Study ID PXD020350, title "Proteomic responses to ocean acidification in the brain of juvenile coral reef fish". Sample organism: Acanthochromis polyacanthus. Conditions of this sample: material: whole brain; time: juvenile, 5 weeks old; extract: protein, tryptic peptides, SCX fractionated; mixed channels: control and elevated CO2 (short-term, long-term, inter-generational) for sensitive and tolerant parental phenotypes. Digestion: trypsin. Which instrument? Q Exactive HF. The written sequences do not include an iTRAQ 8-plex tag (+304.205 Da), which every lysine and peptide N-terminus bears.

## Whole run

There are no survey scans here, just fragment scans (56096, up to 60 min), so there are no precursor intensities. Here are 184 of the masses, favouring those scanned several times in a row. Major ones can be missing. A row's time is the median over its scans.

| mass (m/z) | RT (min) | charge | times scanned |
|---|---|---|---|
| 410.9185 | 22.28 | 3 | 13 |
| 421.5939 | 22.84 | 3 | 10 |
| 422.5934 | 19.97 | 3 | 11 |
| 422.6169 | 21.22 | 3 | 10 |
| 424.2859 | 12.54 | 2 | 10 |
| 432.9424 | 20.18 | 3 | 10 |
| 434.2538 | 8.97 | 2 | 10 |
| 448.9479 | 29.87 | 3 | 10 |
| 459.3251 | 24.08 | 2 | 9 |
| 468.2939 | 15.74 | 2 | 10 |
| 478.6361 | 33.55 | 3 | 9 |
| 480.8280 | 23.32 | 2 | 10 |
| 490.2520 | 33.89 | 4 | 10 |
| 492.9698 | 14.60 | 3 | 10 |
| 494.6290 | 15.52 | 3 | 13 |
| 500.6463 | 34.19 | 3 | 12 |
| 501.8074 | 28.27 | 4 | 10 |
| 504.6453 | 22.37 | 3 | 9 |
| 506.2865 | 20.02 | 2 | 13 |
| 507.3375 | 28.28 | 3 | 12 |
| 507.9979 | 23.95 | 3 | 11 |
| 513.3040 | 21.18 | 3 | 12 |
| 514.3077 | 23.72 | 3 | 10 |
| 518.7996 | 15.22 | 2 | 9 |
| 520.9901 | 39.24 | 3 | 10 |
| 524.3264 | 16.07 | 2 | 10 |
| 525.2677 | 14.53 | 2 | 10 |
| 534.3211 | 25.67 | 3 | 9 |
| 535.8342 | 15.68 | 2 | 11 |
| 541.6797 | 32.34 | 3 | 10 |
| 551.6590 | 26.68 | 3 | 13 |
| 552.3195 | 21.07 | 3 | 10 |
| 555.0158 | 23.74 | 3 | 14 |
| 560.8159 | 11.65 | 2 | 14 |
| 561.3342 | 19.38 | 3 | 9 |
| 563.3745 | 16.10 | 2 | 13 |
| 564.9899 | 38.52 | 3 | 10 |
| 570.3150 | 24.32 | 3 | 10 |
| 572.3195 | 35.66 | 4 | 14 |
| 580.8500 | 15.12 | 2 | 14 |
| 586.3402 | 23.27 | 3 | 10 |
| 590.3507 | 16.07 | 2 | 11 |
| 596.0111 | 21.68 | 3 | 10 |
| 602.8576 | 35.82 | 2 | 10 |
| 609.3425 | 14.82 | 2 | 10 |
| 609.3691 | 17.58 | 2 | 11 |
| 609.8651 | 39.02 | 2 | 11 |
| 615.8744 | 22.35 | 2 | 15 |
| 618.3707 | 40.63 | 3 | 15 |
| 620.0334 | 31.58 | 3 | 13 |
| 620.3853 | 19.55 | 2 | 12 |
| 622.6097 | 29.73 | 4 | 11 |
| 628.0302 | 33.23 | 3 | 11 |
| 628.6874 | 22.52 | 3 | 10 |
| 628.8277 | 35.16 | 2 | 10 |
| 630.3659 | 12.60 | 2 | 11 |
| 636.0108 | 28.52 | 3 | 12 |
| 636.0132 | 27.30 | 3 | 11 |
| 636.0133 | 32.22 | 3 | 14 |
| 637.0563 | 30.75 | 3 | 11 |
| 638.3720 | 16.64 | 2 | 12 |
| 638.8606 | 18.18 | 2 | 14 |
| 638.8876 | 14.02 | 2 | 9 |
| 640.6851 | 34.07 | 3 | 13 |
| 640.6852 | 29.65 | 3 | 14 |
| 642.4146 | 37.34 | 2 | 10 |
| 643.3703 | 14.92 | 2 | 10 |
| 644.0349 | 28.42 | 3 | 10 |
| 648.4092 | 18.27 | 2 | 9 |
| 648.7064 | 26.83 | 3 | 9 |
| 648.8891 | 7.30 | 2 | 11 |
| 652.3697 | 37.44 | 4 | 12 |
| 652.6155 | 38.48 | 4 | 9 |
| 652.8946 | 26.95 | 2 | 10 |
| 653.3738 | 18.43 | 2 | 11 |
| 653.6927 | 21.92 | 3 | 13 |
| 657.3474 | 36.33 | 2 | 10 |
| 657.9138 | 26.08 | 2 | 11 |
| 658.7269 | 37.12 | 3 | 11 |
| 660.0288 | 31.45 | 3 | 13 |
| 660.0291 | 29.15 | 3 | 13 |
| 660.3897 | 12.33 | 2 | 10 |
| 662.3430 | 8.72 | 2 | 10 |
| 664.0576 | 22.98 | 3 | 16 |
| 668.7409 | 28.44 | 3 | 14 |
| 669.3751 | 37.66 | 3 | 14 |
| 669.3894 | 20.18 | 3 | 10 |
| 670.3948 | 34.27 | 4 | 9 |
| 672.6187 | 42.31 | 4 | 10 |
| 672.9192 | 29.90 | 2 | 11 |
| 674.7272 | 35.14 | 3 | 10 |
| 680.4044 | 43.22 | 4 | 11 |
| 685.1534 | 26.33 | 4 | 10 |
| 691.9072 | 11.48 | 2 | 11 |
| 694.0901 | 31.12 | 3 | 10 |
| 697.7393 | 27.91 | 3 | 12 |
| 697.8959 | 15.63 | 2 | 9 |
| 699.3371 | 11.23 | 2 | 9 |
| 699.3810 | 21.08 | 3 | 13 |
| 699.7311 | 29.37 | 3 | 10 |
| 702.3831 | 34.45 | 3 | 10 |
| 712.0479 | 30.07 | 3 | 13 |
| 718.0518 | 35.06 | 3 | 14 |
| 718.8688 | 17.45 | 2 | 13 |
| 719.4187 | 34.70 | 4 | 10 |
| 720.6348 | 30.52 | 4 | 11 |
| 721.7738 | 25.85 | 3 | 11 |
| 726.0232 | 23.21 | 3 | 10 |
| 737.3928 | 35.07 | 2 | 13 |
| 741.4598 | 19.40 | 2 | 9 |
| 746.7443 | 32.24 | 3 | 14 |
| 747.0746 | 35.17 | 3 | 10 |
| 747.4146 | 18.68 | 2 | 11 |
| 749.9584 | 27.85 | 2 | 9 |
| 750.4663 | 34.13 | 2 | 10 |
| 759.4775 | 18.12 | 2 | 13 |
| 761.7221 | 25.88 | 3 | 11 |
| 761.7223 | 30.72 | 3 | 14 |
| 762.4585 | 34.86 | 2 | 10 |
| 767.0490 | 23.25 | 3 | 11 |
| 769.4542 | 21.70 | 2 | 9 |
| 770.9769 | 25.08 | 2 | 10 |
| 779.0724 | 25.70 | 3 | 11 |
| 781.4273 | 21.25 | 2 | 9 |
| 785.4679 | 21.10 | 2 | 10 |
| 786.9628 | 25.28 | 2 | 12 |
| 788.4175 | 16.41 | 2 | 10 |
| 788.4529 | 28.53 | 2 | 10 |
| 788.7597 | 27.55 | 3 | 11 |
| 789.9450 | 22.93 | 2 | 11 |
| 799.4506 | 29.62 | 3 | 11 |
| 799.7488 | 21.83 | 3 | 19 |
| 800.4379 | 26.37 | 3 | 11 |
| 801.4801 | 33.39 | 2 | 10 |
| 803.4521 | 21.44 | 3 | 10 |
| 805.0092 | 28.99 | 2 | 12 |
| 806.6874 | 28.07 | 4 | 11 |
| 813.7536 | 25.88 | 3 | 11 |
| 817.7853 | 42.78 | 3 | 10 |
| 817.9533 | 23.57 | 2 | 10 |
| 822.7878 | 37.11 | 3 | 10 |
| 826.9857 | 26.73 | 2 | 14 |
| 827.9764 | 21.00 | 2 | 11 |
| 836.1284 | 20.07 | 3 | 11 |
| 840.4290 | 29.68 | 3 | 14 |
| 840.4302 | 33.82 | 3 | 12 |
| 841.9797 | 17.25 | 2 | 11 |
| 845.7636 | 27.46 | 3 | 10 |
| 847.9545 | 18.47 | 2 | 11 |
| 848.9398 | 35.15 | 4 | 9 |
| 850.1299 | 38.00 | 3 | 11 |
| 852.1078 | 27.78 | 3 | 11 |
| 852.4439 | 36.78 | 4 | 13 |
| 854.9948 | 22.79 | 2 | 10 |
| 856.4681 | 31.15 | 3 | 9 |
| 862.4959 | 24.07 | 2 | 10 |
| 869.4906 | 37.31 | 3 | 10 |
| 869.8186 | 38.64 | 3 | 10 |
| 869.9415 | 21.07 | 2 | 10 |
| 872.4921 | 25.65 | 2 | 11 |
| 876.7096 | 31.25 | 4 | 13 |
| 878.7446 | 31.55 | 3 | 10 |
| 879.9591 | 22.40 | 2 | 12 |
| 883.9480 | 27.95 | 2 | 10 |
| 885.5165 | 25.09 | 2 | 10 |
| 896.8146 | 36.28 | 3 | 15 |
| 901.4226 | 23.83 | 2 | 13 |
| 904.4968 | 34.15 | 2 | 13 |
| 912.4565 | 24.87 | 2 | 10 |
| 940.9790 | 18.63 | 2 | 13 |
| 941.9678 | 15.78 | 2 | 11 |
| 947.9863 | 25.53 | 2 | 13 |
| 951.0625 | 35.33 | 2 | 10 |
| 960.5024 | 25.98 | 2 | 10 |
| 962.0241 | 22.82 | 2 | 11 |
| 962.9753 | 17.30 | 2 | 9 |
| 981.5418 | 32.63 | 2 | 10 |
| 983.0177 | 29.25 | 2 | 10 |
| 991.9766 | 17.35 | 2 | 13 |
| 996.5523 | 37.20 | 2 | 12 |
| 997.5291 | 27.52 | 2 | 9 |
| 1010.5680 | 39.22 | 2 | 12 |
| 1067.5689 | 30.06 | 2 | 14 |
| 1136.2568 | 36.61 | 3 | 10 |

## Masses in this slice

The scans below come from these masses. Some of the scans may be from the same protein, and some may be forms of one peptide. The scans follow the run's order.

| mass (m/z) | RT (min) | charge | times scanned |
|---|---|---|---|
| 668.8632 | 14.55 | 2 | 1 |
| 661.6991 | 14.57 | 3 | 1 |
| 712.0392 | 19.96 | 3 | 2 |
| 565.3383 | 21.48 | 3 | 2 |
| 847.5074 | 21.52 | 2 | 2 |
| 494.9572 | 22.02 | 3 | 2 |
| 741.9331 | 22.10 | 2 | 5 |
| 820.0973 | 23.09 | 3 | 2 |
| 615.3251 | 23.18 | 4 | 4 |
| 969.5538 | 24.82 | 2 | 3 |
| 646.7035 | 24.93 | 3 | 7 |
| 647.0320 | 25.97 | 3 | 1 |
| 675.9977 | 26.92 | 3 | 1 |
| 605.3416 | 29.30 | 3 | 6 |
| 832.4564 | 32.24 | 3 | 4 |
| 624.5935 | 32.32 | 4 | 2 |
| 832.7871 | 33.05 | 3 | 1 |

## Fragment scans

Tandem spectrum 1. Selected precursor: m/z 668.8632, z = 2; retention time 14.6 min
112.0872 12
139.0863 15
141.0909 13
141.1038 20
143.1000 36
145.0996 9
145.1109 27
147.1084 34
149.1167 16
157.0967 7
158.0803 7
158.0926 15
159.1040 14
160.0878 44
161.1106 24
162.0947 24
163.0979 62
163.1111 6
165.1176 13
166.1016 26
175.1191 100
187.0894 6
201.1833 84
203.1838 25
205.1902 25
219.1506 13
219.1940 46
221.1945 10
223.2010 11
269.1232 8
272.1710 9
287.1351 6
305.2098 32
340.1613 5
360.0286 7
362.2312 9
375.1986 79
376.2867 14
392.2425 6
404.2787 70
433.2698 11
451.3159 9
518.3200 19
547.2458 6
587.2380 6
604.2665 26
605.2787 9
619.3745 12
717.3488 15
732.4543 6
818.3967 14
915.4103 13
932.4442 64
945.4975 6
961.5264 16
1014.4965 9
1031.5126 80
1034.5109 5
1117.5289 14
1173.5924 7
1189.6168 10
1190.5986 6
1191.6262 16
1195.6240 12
Fragment annotation: 175.1191 -> y(1)+; 375.1986 -> y(3)+; 547.2458 -> y(5)+; 604.2665 -> y(6)+; 717.3488 -> y(7)+; 818.3967 -> y(8)+; 932.4442 -> y(9)+; 404.2787 -> b(1)+; 518.3200 -> b(2)+; 619.3745 -> b(3)+; 732.4543 -> b(4)+; 961.5264 -> b(7)+; 158.0926 -> y(1)-NH3+; 287.1351 -> y(2)-NH3+; 587.2380 -> y(6)-NH3+; 915.4103 -> y(9)-NH3+; 376.2867 -> a(1)+; 112.0872 -> imm. R-NH3; 305.2098 -> intact tag
Interpretation: VNTLGGDAER picked at isotope +1 - 0.99
From: Spectrin alpha chain, non-erythrocytic 1 (A0A3Q1EVZ1)

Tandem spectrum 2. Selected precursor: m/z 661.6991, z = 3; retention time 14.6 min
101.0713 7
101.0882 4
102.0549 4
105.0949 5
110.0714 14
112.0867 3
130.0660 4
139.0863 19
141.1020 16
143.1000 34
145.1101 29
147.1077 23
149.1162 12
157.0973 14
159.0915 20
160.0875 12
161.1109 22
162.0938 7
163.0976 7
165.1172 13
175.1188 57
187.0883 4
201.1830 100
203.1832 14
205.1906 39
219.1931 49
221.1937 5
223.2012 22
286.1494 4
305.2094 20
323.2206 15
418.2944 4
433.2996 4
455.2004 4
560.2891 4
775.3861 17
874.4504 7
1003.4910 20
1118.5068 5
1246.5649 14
Fragment annotation: 175.1188 -> y(1)+; 560.2891 -> y(4)+; 775.3861 -> y(6)+; 874.4504 -> y(7)+; 1003.4910 -> y(8)+; 1118.5068 -> y(9)+; 1246.5649 -> y(10)+; 286.1494 -> y(2)-NH3+; 101.0713 -> imm. Q; 102.0549 -> imm. E; 112.0867 -> imm. R-NH3; 159.0915 -> imm. W; 305.2094 -> intact tag
Interpretation: KQDEVNTAWQR - 0.99
From: Spectrin alpha chain, non-erythrocytic 1 (A0A3Q1EVZ1)

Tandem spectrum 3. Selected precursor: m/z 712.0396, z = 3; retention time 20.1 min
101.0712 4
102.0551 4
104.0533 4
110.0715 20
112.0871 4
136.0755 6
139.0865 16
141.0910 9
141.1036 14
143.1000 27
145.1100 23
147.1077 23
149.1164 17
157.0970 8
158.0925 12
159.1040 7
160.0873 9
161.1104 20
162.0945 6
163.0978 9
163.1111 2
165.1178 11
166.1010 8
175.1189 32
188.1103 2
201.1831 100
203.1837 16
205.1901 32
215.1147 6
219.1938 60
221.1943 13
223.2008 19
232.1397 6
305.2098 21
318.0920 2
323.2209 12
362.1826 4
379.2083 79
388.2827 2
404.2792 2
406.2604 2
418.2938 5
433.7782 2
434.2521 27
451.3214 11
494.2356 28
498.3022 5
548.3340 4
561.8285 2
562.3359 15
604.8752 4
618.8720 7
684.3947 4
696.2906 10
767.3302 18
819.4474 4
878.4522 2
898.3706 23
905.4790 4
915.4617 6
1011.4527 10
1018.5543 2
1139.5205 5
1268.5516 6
Fragment annotation: 175.1189 -> y(1)+; 232.1397 -> y(2)+; 379.2083 -> y(3)+; 494.2356 -> y(4)+; 696.2906 -> y(6)+; 767.3302 -> y(7)+; 898.3706 -> y(8)+; 1011.4527 -> y(9)+; 1139.5205 -> y(10)+; 1268.5516 -> y(11)+; 434.2521 -> b(1)+; 433.7782 -> b(2)++; 498.3022 -> b(3)++; 562.3359 -> b(4)++; 618.8720 -> b(5)++; 684.3947 -> b(6)++; 878.4522 -> b(10)++; 158.0925 -> y(1)-NH3+; 215.1147 -> y(2)-NH3+; 362.1826 -> y(3)-NH3+; 406.2604 -> a(1)+; 318.0920 -> internal-SDD; 101.0712 -> imm. Q; 102.0551 -> imm. E; 104.0533 -> imm. M; 112.0871 -> imm. R-NH3; 305.2098 -> intact tag
Interpretation: EKEQLMASDDFGR - 0.99
From: Spectrin alpha chain, non-erythrocytic 1 (A0A3Q1EVZ1)

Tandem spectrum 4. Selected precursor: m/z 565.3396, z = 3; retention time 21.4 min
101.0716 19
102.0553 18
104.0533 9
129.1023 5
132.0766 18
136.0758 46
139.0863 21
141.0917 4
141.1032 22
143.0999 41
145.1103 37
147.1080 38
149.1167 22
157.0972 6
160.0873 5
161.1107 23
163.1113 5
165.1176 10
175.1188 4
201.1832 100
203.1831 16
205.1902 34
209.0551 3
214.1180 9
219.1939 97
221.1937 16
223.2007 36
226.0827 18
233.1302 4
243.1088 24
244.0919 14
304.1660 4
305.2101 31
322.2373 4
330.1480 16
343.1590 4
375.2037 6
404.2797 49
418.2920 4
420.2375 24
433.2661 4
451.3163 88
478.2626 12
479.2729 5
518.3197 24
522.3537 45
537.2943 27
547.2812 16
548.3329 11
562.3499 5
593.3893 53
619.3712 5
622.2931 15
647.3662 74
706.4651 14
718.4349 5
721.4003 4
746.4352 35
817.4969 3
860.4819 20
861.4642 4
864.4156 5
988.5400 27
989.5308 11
Fragment annotation: 451.3163 -> y(1)+; 522.3537 -> y(2)+; 593.3893 -> y(3)+; 706.4651 -> y(4)+; 404.2797 -> b(1)+; 518.3197 -> b(2)+; 647.3662 -> b(3)+; 746.4352 -> b(4)+; 860.4819 -> b(5)+; 988.5400 -> b(6)+; 817.4969 -> y(5)-NH3+; 619.3712 -> a(3)+; 718.4349 -> a(4)+; 343.1590 -> internal-NEV; 101.0716 -> imm. Q; 102.0553 -> imm. E; 305.2101 -> intact tag
Interpretation: VNEVNQLAAK - 0.99
From: Spectrin alpha chain, non-erythrocytic 1 (A0A3Q1EVZ1)

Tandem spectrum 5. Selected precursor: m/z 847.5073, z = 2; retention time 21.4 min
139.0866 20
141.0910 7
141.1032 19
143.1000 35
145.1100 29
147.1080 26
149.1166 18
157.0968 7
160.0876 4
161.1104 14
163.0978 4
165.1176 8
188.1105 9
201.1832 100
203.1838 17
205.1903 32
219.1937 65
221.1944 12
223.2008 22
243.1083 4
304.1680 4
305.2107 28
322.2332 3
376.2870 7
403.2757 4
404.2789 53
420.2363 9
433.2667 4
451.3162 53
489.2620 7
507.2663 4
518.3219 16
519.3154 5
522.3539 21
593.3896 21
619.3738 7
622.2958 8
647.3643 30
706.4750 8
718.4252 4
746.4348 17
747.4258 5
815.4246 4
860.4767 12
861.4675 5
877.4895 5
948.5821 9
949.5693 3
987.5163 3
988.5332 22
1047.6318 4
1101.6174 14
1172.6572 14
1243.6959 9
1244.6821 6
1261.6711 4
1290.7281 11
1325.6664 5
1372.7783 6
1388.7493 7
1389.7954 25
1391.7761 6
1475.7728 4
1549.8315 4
The same neutral mass as scan 4, in a different charge state and at about the same time. The peaks in common include scan 4's b(3)+, b(4)+, b(5)+, b(6)+, y(1)+, y(2)+, y(3)+ and y(4)+.
Fragment annotation: 451.3162 -> y(1)+; 522.3539 -> y(2)+; 593.3896 -> y(3)+; 706.4750 -> y(4)+; 948.5821 -> y(6)+; 1290.7281 -> y(9)+; 404.2789 -> b(1)+; 518.3219 -> b(2)+; 647.3643 -> b(3)+; 746.4348 -> b(4)+; 860.4767 -> b(5)+; 988.5332 -> b(6)+; 1101.6174 -> b(7)+; 1172.6572 -> b(8)+; 1243.6959 -> b(9)+; 376.2870 -> a(1)+; 619.3738 -> a(3)+; 305.2107 -> intact tag
Interpretation: VNEVNQLAAK - 0.99
From: Spectrin alpha chain, non-erythrocytic 1 (A0A3Q1EVZ1)

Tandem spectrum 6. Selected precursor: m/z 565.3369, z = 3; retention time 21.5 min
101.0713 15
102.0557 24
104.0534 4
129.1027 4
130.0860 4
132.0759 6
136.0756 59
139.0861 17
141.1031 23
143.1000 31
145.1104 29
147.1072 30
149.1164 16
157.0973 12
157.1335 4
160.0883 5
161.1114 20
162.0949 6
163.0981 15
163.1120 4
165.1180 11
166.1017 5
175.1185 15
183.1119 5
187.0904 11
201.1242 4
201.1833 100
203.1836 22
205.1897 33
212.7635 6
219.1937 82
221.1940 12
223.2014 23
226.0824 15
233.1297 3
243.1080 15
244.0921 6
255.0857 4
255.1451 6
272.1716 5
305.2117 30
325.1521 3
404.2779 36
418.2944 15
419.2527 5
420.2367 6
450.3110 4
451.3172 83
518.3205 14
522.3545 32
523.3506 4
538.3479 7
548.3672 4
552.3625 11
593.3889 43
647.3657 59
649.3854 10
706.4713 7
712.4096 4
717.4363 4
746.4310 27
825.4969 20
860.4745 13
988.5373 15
The same precursor as scan 4 and at about the same time. Shared peaks include scan 4's b(3)+, b(4)+, b(5)+, b(6)+, y(1)+, y(2)+, y(3)+ and y(4)+.
Fragment annotation: 451.3172 -> y(1)+; 522.3545 -> y(2)+; 593.3889 -> y(3)+; 706.4713 -> y(4)+; 404.2779 -> b(1)+; 518.3205 -> b(2)+; 647.3657 -> b(3)+; 746.4310 -> b(4)+; 860.4745 -> b(5)+; 988.5373 -> b(6)+; 101.0713 -> imm. Q; 102.0557 -> imm. E; 305.2117 -> intact tag
Interpretation: VNEVNQLAAK - 0.99
From: Spectrin alpha chain, non-erythrocytic 1 (A0A3Q1EVZ1)

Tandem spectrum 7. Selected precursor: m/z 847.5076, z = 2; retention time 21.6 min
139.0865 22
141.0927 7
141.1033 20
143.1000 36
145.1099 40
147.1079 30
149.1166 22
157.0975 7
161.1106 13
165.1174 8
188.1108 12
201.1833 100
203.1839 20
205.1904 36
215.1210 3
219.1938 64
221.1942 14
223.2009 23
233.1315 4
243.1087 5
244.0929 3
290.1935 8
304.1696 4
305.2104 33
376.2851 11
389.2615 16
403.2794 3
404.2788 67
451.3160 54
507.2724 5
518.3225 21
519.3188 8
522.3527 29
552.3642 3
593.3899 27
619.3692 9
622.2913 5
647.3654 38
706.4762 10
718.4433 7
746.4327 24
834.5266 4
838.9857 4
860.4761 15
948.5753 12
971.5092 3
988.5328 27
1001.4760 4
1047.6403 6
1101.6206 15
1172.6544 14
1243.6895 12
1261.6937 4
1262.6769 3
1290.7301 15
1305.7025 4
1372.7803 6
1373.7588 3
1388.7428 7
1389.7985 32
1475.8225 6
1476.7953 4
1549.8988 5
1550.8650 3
Same precursor as scan 5 and at about the same time. Recurring here: that scan's b(8)+, b(9)+, y(1)+, y(2)+, y(3)+, y(4)+, y(6)+ and y(9)+.
Fragment annotation: 451.3160 -> y(1)+; 522.3527 -> y(2)+; 593.3899 -> y(3)+; 706.4762 -> y(4)+; 834.5266 -> y(5)+; 948.5753 -> y(6)+; 1047.6403 -> y(7)+; 1290.7301 -> y(9)+; 404.2788 -> b(1)+; 518.3225 -> b(2)+; 647.3654 -> b(3)+; 746.4327 -> b(4)+; 860.4761 -> b(5)+; 988.5328 -> b(6)+; 1101.6206 -> b(7)+; 1172.6544 -> b(8)+; 1243.6895 -> b(9)+; 971.5092 -> b(6)-NH3+; 376.2851 -> a(1)+; 619.3692 -> a(3)+; 838.9857 -> parent-NH3++; 305.2104 -> intact tag
Interpretation: VNEVNQLAAK - 0.99
From: Spectrin alpha chain, non-erythrocytic 1 (A0A3Q1EVZ1)

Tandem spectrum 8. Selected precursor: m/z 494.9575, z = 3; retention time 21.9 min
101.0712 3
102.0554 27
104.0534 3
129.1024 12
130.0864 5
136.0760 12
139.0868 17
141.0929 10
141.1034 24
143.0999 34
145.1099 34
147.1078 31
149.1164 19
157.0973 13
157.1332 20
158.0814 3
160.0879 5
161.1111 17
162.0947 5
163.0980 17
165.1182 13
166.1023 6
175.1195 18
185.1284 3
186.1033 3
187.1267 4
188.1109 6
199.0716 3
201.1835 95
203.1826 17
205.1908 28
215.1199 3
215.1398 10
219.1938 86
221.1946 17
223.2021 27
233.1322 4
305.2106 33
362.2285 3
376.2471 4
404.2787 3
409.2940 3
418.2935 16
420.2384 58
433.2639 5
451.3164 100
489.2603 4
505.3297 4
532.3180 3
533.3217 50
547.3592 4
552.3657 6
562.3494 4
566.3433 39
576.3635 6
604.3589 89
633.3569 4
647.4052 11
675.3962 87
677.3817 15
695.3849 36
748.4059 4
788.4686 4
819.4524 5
Fragment annotation: 451.3164 -> y(1)+; 566.3433 -> y(2)+; 695.3849 -> y(3)+; 532.3180 -> y(7)++; 420.2384 -> b(1)+; 533.3217 -> b(2)+; 604.3589 -> b(3)+; 675.3962 -> b(4)+; 677.3817 -> y(3)-H2O+; 505.3297 -> a(2)+; 576.3635 -> a(3)+; 647.4052 -> a(4)+; 102.0554 -> imm. E; 305.2106 -> intact tag
Interpretation: DLAALEDK - 0.50 / DLAAIEDK - 0.50
I/L variants: identical fragment masses.
From: Spectrin alpha chain, non-erythrocytic 1 (A0A3Q1EVZ1)

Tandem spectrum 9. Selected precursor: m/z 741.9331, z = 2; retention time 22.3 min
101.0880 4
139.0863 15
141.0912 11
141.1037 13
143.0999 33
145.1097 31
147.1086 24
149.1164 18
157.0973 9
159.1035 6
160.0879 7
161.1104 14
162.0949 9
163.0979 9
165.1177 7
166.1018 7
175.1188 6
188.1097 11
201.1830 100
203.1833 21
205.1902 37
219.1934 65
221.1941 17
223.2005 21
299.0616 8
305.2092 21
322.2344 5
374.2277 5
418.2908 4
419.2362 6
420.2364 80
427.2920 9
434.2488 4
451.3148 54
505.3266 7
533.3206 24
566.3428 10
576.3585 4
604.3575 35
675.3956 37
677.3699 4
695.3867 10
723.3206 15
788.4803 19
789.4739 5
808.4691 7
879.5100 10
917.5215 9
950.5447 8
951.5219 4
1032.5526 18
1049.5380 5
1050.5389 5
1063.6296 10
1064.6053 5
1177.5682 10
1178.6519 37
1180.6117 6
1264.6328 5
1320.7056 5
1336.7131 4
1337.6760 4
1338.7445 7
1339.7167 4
Fragment annotation: 451.3148 -> y(1)+; 566.3428 -> y(2)+; 695.3867 -> y(3)+; 808.4691 -> y(4)+; 879.5100 -> y(5)+; 950.5447 -> y(6)+; 1063.6296 -> y(7)+; 420.2364 -> b(1)+; 533.3206 -> b(2)+; 604.3575 -> b(3)+; 675.3956 -> b(4)+; 788.4803 -> b(5)+; 917.5215 -> b(6)+; 1032.5526 -> b(7)+; 677.3699 -> y(3)-H2O+; 505.3266 -> a(2)+; 576.3585 -> a(3)+; 305.2092 -> intact tag
Interpretation: DLAALEDK - 0.50 / DLAAIEDK - 0.50
I/L variants: identical fragment masses.
From: Spectrin alpha chain, non-erythrocytic 1 (A0A3Q1EVZ1)

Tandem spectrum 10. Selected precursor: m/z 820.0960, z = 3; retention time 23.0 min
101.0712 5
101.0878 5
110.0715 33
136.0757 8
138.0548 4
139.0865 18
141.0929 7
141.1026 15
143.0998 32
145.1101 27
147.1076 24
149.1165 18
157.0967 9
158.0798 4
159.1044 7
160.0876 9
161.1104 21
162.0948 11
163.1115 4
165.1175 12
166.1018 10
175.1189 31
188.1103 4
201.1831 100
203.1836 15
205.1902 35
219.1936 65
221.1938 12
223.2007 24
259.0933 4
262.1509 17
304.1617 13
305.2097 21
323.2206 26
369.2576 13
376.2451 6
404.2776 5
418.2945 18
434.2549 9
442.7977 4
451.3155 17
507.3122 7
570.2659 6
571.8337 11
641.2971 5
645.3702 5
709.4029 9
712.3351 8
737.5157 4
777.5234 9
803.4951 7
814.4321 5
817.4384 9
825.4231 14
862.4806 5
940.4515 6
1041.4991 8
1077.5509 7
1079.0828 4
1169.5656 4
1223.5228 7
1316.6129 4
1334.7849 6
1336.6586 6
Fragment annotation: 175.1189 -> y(1)+; 304.1617 -> y(2)+; 570.2659 -> y(4)+; 641.2971 -> y(5)+; 712.3351 -> y(6)+; 825.4231 -> y(7)+; 940.4515 -> y(8)+; 1041.4991 -> y(9)+; 1169.5656 -> y(10)+; 1316.6129 -> y(11)+; 737.5157 -> b(1)+; 369.2576 -> b(1)++; 442.7977 -> b(2)++; 507.3122 -> b(3)++; 571.8337 -> b(4)++; 645.3702 -> b(5)++; 709.4029 -> b(6)++; 817.4384 -> b(8)++; 814.4321 -> parent-NH3+++; 101.0712 -> imm. Q; 110.0715 -> imm. H
Interpretation: KFEEFQTDLAAHEER - 0.99
From: Spectrin alpha chain, non-erythrocytic 1 (A0A3Q1EVZ1)

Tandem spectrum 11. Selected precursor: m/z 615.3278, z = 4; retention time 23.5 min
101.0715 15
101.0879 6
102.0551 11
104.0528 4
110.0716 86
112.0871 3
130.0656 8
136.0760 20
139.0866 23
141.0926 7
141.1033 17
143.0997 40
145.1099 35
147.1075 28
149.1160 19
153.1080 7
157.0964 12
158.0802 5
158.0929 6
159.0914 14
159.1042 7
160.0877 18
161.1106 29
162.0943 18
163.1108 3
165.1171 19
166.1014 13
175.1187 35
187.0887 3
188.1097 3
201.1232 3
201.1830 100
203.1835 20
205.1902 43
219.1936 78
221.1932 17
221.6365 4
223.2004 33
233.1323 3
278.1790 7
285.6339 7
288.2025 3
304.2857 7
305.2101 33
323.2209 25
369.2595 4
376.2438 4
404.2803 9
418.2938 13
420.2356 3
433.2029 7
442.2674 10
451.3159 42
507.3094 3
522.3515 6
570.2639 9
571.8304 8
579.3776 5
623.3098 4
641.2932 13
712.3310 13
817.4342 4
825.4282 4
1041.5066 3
The same neutral mass as scan 10, at another charge and at about the same time. Shared peaks include scan 10's b(4)++, b(8)++, y(1)+, y(4)+, y(5)+, y(6)+, y(7)+ and y(9)+.
Fragment annotation: 175.1187 -> y(1)+; 433.2029 -> y(3)+; 570.2639 -> y(4)+; 285.6339 -> y(4)++; 641.2932 -> y(5)+; 712.3310 -> y(6)+; 825.4282 -> y(7)+; 1041.5066 -> y(9)+; 369.2595 -> b(1)++; 507.3094 -> b(3)++; 571.8304 -> b(4)++; 817.4342 -> b(8)++; 158.0929 -> y(1)-NH3+; 101.0715 -> imm. Q; 102.0551 -> imm. E; 110.0716 -> imm. H; 112.0871 -> imm. R-NH3; 305.2101 -> intact tag
Interpretation: KFEEFQTDLAAHEER - 0.99
From: Spectrin alpha chain, non-erythrocytic 1 (A0A3Q1EVZ1)

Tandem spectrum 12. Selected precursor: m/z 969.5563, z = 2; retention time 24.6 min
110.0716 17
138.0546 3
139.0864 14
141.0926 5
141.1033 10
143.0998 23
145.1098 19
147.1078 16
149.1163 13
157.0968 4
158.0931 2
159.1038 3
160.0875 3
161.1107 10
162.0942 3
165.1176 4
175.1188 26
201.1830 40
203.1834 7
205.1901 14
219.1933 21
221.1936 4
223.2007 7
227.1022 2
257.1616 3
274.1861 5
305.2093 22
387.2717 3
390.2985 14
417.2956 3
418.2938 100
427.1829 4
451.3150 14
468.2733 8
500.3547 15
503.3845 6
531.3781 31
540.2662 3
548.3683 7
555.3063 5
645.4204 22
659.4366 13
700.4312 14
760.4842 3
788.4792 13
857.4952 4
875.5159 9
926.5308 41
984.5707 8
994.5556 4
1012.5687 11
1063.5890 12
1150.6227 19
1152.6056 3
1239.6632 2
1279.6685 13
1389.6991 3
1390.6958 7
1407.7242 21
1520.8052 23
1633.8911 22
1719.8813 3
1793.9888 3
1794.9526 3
Fragment annotation: 175.1188 -> y(1)+; 274.1861 -> y(2)+; 387.2717 -> y(3)+; 500.3547 -> y(4)+; 700.4312 -> y(6)+; 926.5308 -> y(8)+; 1063.5890 -> y(9)+; 1150.6227 -> y(10)+; 1279.6685 -> y(11)+; 1407.7242 -> y(12)+; 1520.8052 -> y(13)+; 418.2938 -> b(1)+; 531.3781 -> b(2)+; 659.4366 -> b(3)+; 788.4792 -> b(4)+; 875.5159 -> b(5)+; 1012.5687 -> b(6)+; 555.3063 -> b(7)++; 158.0931 -> y(1)-NH3+; 257.1616 -> y(2)-NH3+; 1389.6991 -> y(12)-H2O+; 1390.6958 -> y(12)-NH3+; 857.4952 -> b(5)-H2O+; 994.5556 -> b(6)-H2O+; 390.2985 -> a(1)+; 503.3845 -> a(2)+; 760.4842 -> a(4)+; 984.5707 -> a(6)+; 227.1022 -> internal-PE; 427.1829 -> internal-PEAE; 540.2662 -> internal-PEAEL; 110.0716 -> imm. H
Interpretation: LIQESHPEAELIVR - 0.90
From: Spectrin alpha chain, non-erythrocytic 1 (A0A3Q1EVZ1)

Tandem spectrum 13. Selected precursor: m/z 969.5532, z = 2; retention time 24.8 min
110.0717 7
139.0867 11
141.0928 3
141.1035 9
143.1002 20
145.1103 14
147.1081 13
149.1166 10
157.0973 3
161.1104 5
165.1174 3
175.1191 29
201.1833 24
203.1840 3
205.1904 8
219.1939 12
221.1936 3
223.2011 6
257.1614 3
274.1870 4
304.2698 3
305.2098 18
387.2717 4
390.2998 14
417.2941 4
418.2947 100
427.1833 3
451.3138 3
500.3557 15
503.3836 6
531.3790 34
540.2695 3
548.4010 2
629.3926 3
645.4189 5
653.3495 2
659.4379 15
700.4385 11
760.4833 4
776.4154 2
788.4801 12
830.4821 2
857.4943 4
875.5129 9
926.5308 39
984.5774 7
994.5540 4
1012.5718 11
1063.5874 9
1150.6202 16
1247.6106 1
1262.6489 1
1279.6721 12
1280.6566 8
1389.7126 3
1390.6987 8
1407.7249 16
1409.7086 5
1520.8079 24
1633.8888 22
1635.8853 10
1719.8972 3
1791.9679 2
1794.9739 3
The same precursor as scan 12 and at about the same time. Recurring here: that scan's y(4)+, y(6)+, y(8)+, y(9)+, y(10)+, y(11)+, y(12)+ and y(13)+.
Fragment annotation: 175.1191 -> y(1)+; 274.1870 -> y(2)+; 387.2717 -> y(3)+; 500.3557 -> y(4)+; 629.3926 -> y(5)+; 700.4385 -> y(6)+; 926.5308 -> y(8)+; 1063.5874 -> y(9)+; 1150.6202 -> y(10)+; 1279.6721 -> y(11)+; 1407.7249 -> y(12)+; 1520.8079 -> y(13)+; 418.2947 -> b(1)+; 531.3790 -> b(2)+; 659.4379 -> b(3)+; 788.4801 -> b(4)+; 875.5129 -> b(5)+; 1012.5718 -> b(6)+; 776.4154 -> b(11)++; 257.1614 -> y(2)-NH3+; 1262.6489 -> y(11)-NH3+; 1389.7126 -> y(12)-H2O+; 1390.6987 -> y(12)-NH3+; 857.4943 -> b(5)-H2O+; 994.5540 -> b(6)-H2O+; 390.2998 -> a(1)+; 503.3836 -> a(2)+; 760.4833 -> a(4)+; 984.5774 -> a(6)+; 427.1833 -> internal-PEAE; 540.2695 -> internal-PEAEL; 653.3495 -> internal-PEAELI; 110.0717 -> imm. H; 305.2098 -> intact tag
Interpretation: LIQESHPEAELIVR - 0.99
From: Spectrin alpha chain, non-erythrocytic 1 (A0A3Q1EVZ1)

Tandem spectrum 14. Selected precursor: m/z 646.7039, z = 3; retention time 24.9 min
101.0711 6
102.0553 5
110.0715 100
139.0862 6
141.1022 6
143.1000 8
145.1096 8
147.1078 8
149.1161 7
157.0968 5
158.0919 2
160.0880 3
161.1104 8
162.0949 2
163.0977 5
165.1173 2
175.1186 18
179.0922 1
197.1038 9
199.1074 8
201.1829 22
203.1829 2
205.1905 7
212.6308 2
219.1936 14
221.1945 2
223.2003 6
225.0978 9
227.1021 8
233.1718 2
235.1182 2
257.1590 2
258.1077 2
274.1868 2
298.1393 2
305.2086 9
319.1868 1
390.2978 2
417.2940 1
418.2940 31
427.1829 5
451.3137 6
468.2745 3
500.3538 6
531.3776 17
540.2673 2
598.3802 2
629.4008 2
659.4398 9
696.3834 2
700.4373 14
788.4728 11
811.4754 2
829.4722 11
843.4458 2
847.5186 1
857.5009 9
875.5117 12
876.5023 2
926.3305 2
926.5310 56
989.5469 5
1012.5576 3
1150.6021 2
The same neutral mass as scan 13, in a different charge state and at about the same time. Shared peaks include scan 13's b(6)+, y(1)+, y(2)+, y(4)+, y(5)+, y(6)+, y(8)+ and y(10)+.
Fragment annotation: 175.1186 -> y(1)+; 274.1868 -> y(2)+; 500.3538 -> y(4)+; 629.4008 -> y(5)+; 700.4373 -> y(6)+; 829.4722 -> y(7)+; 926.5310 -> y(8)+; 1150.6021 -> y(10)+; 418.2940 -> b(1)+; 531.3776 -> b(2)+; 659.4398 -> b(3)+; 788.4728 -> b(4)+; 875.5117 -> b(5)+; 1012.5576 -> b(6)+; 158.0919 -> y(1)-NH3+; 257.1590 -> y(2)-NH3+; 811.4754 -> y(7)-H2O+; 857.5009 -> b(5)-H2O+; 390.2978 -> a(1)+; 847.5186 -> a(5)+; 197.1038 -> internal-SH-CO; 199.1074 -> internal-PE-CO; 225.0978 -> internal-SH; 227.1021 -> internal-PE; 235.1182 -> internal-HP; 258.1077 -> internal-QE; 298.1393 -> internal-PEA; 427.1829 -> internal-PEAE; 540.2673 -> internal-PEAEL; 101.0711 -> imm. Q; 102.0553 -> imm. E; 110.0715 -> imm. H
Interpretation: LIQESHPEAELIVR - 0.99
From: Spectrin alpha chain, non-erythrocytic 1 (A0A3Q1EVZ1)

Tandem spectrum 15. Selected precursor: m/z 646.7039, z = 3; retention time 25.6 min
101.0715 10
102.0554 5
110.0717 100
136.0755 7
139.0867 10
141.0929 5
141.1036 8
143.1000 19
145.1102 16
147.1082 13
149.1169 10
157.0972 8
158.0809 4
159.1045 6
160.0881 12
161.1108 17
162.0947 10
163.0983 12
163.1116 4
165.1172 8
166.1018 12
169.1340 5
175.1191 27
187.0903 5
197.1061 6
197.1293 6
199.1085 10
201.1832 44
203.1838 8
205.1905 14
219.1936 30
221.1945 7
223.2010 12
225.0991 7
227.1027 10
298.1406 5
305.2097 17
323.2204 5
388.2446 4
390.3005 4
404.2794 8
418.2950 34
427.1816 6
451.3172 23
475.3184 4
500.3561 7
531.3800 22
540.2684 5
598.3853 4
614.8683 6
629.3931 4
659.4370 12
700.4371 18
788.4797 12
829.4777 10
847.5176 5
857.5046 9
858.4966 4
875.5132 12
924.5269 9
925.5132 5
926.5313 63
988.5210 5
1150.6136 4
The same precursor as scan 14. Recurring here: that scan's b(5)+, y(1)+, y(4)+, y(5)+, y(6)+, y(7)+, y(8)+ and y(10)+.
Fragment annotation: 175.1191 -> y(1)+; 500.3561 -> y(4)+; 629.3931 -> y(5)+; 700.4371 -> y(6)+; 829.4777 -> y(7)+; 926.5313 -> y(8)+; 1150.6136 -> y(10)+; 418.2950 -> b(1)+; 531.3800 -> b(2)+; 659.4370 -> b(3)+; 788.4797 -> b(4)+; 875.5132 -> b(5)+; 857.5046 -> b(5)-H2O+; 858.4966 -> b(5)-NH3+; 390.3005 -> a(1)+; 847.5176 -> a(5)+; 199.1085 -> internal-PE-CO; 225.0991 -> internal-SH; 227.1027 -> internal-PE; 298.1406 -> internal-PEA; 427.1816 -> internal-PEAE; 540.2684 -> internal-PEAEL; 101.0715 -> imm. Q; 102.0554 -> imm. E; 110.0717 -> imm. H; 305.2097 -> intact tag
Interpretation: LIQESHPEAELIVR - 0.99
From: Spectrin alpha chain, non-erythrocytic 1 (A0A3Q1EVZ1)

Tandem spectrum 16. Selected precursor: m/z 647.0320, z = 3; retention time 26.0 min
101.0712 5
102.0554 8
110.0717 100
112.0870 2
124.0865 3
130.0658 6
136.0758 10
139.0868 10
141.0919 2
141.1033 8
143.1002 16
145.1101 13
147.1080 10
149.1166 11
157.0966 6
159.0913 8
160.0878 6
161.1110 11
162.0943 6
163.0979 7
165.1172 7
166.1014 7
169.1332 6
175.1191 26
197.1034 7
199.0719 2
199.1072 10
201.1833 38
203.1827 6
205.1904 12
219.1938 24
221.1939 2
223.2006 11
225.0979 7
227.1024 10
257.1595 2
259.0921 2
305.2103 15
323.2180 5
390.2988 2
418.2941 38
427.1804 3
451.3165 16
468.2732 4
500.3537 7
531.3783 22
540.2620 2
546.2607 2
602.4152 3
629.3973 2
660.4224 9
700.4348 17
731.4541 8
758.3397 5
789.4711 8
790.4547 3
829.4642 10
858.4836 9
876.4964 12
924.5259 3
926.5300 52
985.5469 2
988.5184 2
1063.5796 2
Against scan 12, the neutral mass is about 0.98 Da heavier. Recurring here: scan 12's b(1)+, b(2)+, y(1)+, y(4)+, y(6)+, y(8)+ and y(9)+. Shifted by that mass: scan 12's b(3)+ to 660.4224, b(4)+ to 789.4711, b(5)+ to 876.4964.
Fragment annotation: 175.1191 -> y(1)+; 500.3537 -> y(4)+; 629.3973 -> y(5)+; 700.4348 -> y(6)+; 829.4642 -> y(7)+; 926.5300 -> y(8)+; 1063.5796 -> y(9)+; 418.2941 -> b(1)+; 531.3783 -> b(2)+; 660.4224 -> b(3)+; 789.4711 -> b(4)+; 876.4964 -> b(5)+; 257.1595 -> y(2)-NH3+; 858.4836 -> b(5)-H2O+; 390.2988 -> a(1)+; 197.1034 -> internal-SH-CO; 199.1072 -> internal-PE-CO; 225.0979 -> internal-SH; 227.1024 -> internal-PE; 259.0921 -> internal-Q(+0.98)E; 427.1804 -> internal-PEAE; 540.2620 -> internal-PEAEL; 102.0554 -> imm. E; 110.0717 -> imm. H; 112.0870 -> imm. R-NH3; 305.2103 -> intact tag
Interpretation: LIQ(+0.98)ESHPEAELIVR - 0.99
From: Spectrin alpha chain, non-erythrocytic 1 (A0A3Q1EVZ1)

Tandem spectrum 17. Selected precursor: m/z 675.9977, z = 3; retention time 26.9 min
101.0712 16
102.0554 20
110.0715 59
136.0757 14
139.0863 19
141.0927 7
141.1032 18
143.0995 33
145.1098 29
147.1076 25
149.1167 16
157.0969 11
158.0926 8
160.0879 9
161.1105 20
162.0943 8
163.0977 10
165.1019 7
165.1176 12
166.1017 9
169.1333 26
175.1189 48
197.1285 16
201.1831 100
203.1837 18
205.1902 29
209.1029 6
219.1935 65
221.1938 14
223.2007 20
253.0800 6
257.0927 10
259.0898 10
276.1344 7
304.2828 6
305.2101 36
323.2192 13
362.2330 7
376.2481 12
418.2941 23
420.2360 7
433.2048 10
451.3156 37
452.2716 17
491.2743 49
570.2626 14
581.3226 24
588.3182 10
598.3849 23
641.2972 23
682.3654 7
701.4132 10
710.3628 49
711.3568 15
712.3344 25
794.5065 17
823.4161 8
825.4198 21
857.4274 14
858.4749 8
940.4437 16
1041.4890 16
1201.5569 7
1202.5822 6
Relative to scan 10, the neutral mass is about 432.29 Da lighter. Shared peaks include that scan's y(1)+, y(4)+, y(5)+, y(6)+, y(7)+, y(8)+ and y(9)+.
Fragment annotation: 175.1189 -> y(1)+; 433.2048 -> y(3)+; 570.2626 -> y(4)+; 641.2972 -> y(5)+; 712.3344 -> y(6)+; 825.4198 -> y(7)+; 940.4437 -> y(8)+; 1041.4890 -> y(9)+; 581.3226 -> b(2)+; 710.3628 -> b(3)+; 857.4274 -> b(4)+; 1201.5569 -> b(7)+; 158.0926 -> y(1)-NH3+; 682.3654 -> a(3)+; 101.0712 -> imm. Q; 102.0554 -> imm. E; 110.0715 -> imm. H; 305.2101 -> intact tag
Interpretation: FEEFQTDLAAHEER - 0.99
From: Spectrin alpha chain, non-erythrocytic 1 (A0A3Q1EVZ1)

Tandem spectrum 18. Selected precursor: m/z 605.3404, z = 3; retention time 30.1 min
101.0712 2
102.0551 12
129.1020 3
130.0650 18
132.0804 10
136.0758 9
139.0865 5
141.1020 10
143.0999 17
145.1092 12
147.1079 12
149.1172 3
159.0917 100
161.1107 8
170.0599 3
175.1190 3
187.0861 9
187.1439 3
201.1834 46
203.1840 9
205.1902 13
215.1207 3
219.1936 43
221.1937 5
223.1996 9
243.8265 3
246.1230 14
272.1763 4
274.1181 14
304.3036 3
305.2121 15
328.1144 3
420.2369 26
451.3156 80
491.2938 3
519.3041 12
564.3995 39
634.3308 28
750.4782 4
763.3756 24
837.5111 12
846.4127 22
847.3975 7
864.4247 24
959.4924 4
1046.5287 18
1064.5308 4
Fragment annotation: 451.3156 -> y(1)+; 564.3995 -> y(2)+; 750.4782 -> y(3)+; 837.5111 -> y(4)+; 420.2369 -> b(1)+; 519.3041 -> b(2)+; 634.3308 -> b(3)+; 763.3756 -> b(4)+; 864.4247 -> b(5)+; 1064.5308 -> b(7)+; 846.4127 -> b(5)-H2O+; 959.4924 -> b(6)-H2O+; 1046.5287 -> b(7)-H2O+; 246.1230 -> internal-SW-CO; 274.1181 -> internal-SW; 102.0551 -> imm. E; 159.0917 -> imm. W; 305.2121 -> intact tag
Interpretation: DVDETISWIK - 0.99
From: Spectrin alpha chain, non-erythrocytic 1 (A0A3Q1EVZ1)

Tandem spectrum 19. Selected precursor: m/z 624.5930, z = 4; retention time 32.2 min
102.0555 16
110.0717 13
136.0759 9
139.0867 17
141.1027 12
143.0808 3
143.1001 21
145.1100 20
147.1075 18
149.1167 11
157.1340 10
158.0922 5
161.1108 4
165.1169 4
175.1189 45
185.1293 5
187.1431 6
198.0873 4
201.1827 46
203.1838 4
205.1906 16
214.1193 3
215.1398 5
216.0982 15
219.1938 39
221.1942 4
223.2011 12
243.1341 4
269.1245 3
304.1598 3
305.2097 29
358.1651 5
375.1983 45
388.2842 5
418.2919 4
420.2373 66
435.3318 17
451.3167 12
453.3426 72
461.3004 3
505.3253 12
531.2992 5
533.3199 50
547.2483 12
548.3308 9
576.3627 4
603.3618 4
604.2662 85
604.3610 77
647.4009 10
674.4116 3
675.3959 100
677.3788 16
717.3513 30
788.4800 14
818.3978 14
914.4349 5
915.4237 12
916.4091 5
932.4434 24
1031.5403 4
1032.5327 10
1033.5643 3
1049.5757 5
Fragment annotation: 175.1189 -> y(1)+; 304.1598 -> y(2)+; 375.1983 -> y(3)+; 547.2483 -> y(5)+; 604.2662 -> y(6)+; 717.3513 -> y(7)+; 818.3978 -> y(8)+; 932.4434 -> y(9)+; 420.2373 -> b(1)+; 533.3199 -> b(2)+; 604.3610 -> b(3)+; 675.3959 -> b(4)+; 788.4800 -> b(5)+; 1032.5327 -> b(7)+; 158.0922 -> y(1)-NH3+; 358.1651 -> y(3)-NH3+; 914.4349 -> y(9)-H2O+; 915.4237 -> y(9)-NH3+; 505.3253 -> a(2)+; 576.3627 -> a(3)+; 647.4009 -> a(4)+; 143.0808 -> internal-AA; 157.1340 -> internal-LA-CO; 185.1293 -> internal-LA; 187.1431 -> internal-TL-CO; 198.0873 -> internal-NT-H2O; 214.1193 -> internal-VN; 215.1398 -> internal-TL; 216.0982 -> internal-NT; 243.1341 -> internal-LE; 548.3308 -> internal-DK; 677.3788 -> internal-EDK; 102.0555 -> imm. E; 305.2097 -> intact tag
Interpretation: DLAALEDKVNTLGGDAER - 0.99
From: Spectrin alpha chain, non-erythrocytic 1 (A0A3Q1EVZ1)

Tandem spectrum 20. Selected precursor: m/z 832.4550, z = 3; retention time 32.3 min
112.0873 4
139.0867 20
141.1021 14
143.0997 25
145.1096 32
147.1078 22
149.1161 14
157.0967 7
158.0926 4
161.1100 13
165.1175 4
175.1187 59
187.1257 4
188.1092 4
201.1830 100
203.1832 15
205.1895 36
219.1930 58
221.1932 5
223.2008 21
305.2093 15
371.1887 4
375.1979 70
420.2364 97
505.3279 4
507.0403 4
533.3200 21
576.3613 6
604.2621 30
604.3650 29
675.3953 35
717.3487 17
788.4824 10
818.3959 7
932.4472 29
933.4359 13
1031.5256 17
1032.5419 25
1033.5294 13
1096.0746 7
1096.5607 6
The same neutral mass as scan 19, in a different charge state and at about the same time. Recurring here: scan 19's b(5)+, b(7)+, y(1)+, y(3)+, y(6)+, y(7)+, y(8)+ and y(9)+.
Fragment annotation: 175.1187 -> y(1)+; 375.1979 -> y(3)+; 604.2621 -> y(6)+; 717.3487 -> y(7)+; 818.3959 -> y(8)+; 932.4472 -> y(9)+; 1031.5256 -> y(10)+; 420.2364 -> b(1)+; 533.3200 -> b(2)+; 604.3650 -> b(3)+; 675.3953 -> b(4)+; 788.4824 -> b(5)+; 1032.5419 -> b(7)+; 158.0926 -> y(1)-NH3+; 505.3279 -> a(2)+; 576.3613 -> a(3)+; 112.0873 -> imm. R-NH3; 305.2093 -> intact tag
Interpretation: DLAALEDKVNTLGGDAER - 0.99
From: Spectrin alpha chain, non-erythrocytic 1 (A0A3Q1EVZ1)

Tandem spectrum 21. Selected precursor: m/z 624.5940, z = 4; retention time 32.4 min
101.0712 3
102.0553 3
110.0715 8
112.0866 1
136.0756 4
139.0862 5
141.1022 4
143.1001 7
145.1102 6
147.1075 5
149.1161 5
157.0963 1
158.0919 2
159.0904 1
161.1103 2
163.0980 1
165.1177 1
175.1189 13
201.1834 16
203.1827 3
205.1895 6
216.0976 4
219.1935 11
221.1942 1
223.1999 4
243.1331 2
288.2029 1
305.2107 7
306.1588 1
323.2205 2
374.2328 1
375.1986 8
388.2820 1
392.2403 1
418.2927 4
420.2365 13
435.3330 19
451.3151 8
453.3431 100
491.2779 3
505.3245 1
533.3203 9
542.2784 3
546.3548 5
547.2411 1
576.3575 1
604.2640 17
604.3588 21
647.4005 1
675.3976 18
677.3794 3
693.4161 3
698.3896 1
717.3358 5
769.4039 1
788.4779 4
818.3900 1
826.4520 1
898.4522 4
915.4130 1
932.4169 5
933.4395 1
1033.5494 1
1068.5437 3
The same neutral mass as scan 20, at another charge and at about the same time. The peaks in common include that scan's b(3)+, b(4)+, b(5)+, y(1)+, y(3)+, y(6)+, y(7)+ and y(8)+.
Fragment annotation: 175.1189 -> y(1)+; 375.1986 -> y(3)+; 547.2411 -> y(5)+; 604.2640 -> y(6)+; 717.3358 -> y(7)+; 818.3900 -> y(8)+; 420.2365 -> b(1)+; 533.3203 -> b(2)+; 604.3588 -> b(3)+; 675.3976 -> b(4)+; 788.4779 -> b(5)+; 158.0919 -> y(1)-NH3+; 915.4130 -> y(9)-NH3+; 392.2403 -> a(1)+; 505.3245 -> a(2)+; 576.3575 -> a(3)+; 647.4005 -> a(4)+; 102.0553 -> imm. E; 112.0866 -> imm. R-NH3; 305.2107 -> intact tag
Interpretation: DLAALEDKVNTLGGDAER - 0.99
From: Spectrin alpha chain, non-erythrocytic 1 (A0A3Q1EVZ1)

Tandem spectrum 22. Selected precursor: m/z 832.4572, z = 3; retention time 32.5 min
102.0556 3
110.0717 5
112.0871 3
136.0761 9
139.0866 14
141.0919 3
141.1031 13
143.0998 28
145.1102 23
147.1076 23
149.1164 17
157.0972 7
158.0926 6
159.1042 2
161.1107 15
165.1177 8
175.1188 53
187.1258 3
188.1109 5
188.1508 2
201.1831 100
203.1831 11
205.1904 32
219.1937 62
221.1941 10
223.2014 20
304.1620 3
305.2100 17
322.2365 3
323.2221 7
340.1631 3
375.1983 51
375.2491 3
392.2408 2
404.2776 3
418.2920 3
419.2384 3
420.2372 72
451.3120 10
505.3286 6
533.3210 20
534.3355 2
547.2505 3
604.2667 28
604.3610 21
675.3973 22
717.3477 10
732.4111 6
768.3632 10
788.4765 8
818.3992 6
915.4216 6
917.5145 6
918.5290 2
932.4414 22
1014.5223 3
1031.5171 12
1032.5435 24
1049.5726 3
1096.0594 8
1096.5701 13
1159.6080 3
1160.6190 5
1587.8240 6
The same neutral mass as scan 21, at another charge and at about the same time. The peaks in common include that scan's b(4)+, b(5)+, y(1)+, y(3)+, y(5)+, y(6)+, y(7)+ and y(8)+.
Fragment annotation: 175.1188 -> y(1)+; 304.1620 -> y(2)+; 375.1983 -> y(3)+; 547.2505 -> y(5)+; 604.2667 -> y(6)+; 717.3477 -> y(7)+; 818.3992 -> y(8)+; 932.4414 -> y(9)+; 1031.5171 -> y(10)+; 732.4111 -> y(11)++; 420.2372 -> b(1)+; 533.3210 -> b(2)+; 604.3610 -> b(3)+; 675.3973 -> b(4)+; 788.4765 -> b(5)+; 917.5145 -> b(6)+; 1032.5435 -> b(7)+; 158.0926 -> y(1)-NH3+; 915.4216 -> y(9)-NH3+; 1014.5223 -> b(7)-H2O+; 392.2408 -> a(1)+; 505.3286 -> a(2)+; 102.0556 -> imm. E; 112.0871 -> imm. R-NH3; 305.2100 -> intact tag
Interpretation: DLAALEDKVNTLGGDAER - 0.99
From: Spectrin alpha chain, non-erythrocytic 1 (A0A3Q1EVZ1)

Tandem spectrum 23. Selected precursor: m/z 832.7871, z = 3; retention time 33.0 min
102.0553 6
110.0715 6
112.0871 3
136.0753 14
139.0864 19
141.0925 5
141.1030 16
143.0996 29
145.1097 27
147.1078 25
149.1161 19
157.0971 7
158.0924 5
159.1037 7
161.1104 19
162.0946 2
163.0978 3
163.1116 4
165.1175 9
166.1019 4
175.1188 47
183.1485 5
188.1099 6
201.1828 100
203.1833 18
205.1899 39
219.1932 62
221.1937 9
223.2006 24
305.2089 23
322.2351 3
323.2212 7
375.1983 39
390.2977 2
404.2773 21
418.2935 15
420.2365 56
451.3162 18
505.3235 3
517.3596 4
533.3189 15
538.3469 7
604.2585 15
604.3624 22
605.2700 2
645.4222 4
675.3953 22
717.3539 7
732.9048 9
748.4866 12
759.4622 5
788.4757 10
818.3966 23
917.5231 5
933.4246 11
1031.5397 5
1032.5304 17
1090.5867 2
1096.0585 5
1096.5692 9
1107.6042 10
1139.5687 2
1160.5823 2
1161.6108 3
Compared with scan 22, the neutral mass is about 0.99 Da heavier. Recurring here: that scan's b(4)+, b(5)+, b(6)+, y(1)+, y(3)+, y(6)+, y(7)+ and y(8)+. Shifted by that mass, divided by the ion's charge: that scan's y(9)+ to 933.4246, y(11)++ to 732.9048.
Fragment annotation: 175.1188 -> y(1)+; 375.1983 -> y(3)+; 604.2585 -> y(6)+; 717.3539 -> y(7)+; 818.3966 -> y(8)+; 933.4246 -> y(9)+; 732.9048 -> y(11)++; 420.2365 -> b(1)+; 533.3189 -> b(2)+; 604.3624 -> b(3)+; 675.3953 -> b(4)+; 788.4757 -> b(5)+; 917.5231 -> b(6)+; 1161.6108 -> b(17)++; 158.0924 -> y(1)-NH3+; 505.3235 -> a(2)+; 102.0553 -> imm. E; 112.0871 -> imm. R-NH3; 305.2089 -> intact tag
Interpretation: DLAALEDKVN(+0.98)TLGGDAER - 0.98
From: Spectrin alpha chain, non-erythrocytic 1 (A0A3Q1EVZ1)

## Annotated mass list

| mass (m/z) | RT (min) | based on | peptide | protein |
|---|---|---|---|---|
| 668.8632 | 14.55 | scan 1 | VNTLGGDAER picked at isotope +1 | Spectrin alpha chain, non-erythrocytic 1 (A0A3Q1EVZ1) |
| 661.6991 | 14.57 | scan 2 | KQDEVNTAWQR | Spectrin alpha chain, non-erythrocytic 1 (A0A3Q1EVZ1) |
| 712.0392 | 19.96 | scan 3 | EKEQLMASDDFGR | Spectrin alpha chain, non-erythrocytic 1 (A0A3Q1EVZ1) |
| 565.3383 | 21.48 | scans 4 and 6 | VNEVNQLAAK | Spectrin alpha chain, non-erythrocytic 1 (A0A3Q1EVZ1) |
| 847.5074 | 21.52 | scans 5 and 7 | VNEVNQLAAK | Spectrin alpha chain, non-erythrocytic 1 (A0A3Q1EVZ1) |
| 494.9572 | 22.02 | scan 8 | DLAALEDK (I or L uncertain) | Spectrin alpha chain, non-erythrocytic 1 (A0A3Q1EVZ1) |
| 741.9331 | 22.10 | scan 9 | DLAALEDK (I or L uncertain) | Spectrin alpha chain, non-erythrocytic 1 (A0A3Q1EVZ1) |
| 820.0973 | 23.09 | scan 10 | KFEEFQTDLAAHEER | Spectrin alpha chain, non-erythrocytic 1 (A0A3Q1EVZ1) |
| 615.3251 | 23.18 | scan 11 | KFEEFQTDLAAHEER | Spectrin alpha chain, non-erythrocytic 1 (A0A3Q1EVZ1) |
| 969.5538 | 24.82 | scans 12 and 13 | LIQESHPEAELIVR | Spectrin alpha chain, non-erythrocytic 1 (A0A3Q1EVZ1) |
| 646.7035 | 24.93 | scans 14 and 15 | LIQESHPEAELIVR | Spectrin alpha chain, non-erythrocytic 1 (A0A3Q1EVZ1) |
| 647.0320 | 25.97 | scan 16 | LIQ(+0.98)ESHPEAELIVR | Spectrin alpha chain, non-erythrocytic 1 (A0A3Q1EVZ1) |
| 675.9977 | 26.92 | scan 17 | FEEFQTDLAAHEER | Spectrin alpha chain, non-erythrocytic 1 (A0A3Q1EVZ1) |
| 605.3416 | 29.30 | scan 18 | DVDETISWIK | Spectrin alpha chain, non-erythrocytic 1 (A0A3Q1EVZ1) |
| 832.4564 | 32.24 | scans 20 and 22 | DLAALEDKVNTLGGDAER | Spectrin alpha chain, non-erythrocytic 1 (A0A3Q1EVZ1) |
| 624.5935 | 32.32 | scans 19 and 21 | DLAALEDKVNTLGGDAER | Spectrin alpha chain, non-erythrocytic 1 (A0A3Q1EVZ1) |
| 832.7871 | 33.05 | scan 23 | DLAALEDKVN(+0.98)TLGGDAER | Spectrin alpha chain, non-erythrocytic 1 (A0A3Q1EVZ1) |

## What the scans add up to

- Scans 1, 2, 3, 4, 5, 6, 7, 8, 9, 10, 11, 12, 13, 14, 15, 16, 17, 18, 19, 20, 21, 22 and 23: 10 peptides of Spectrin alpha chain, non-erythrocytic 1 (A0A3Q1EVZ1). These scans cover residues 190-239, 263-285 and 303-320 of its 2348 residues.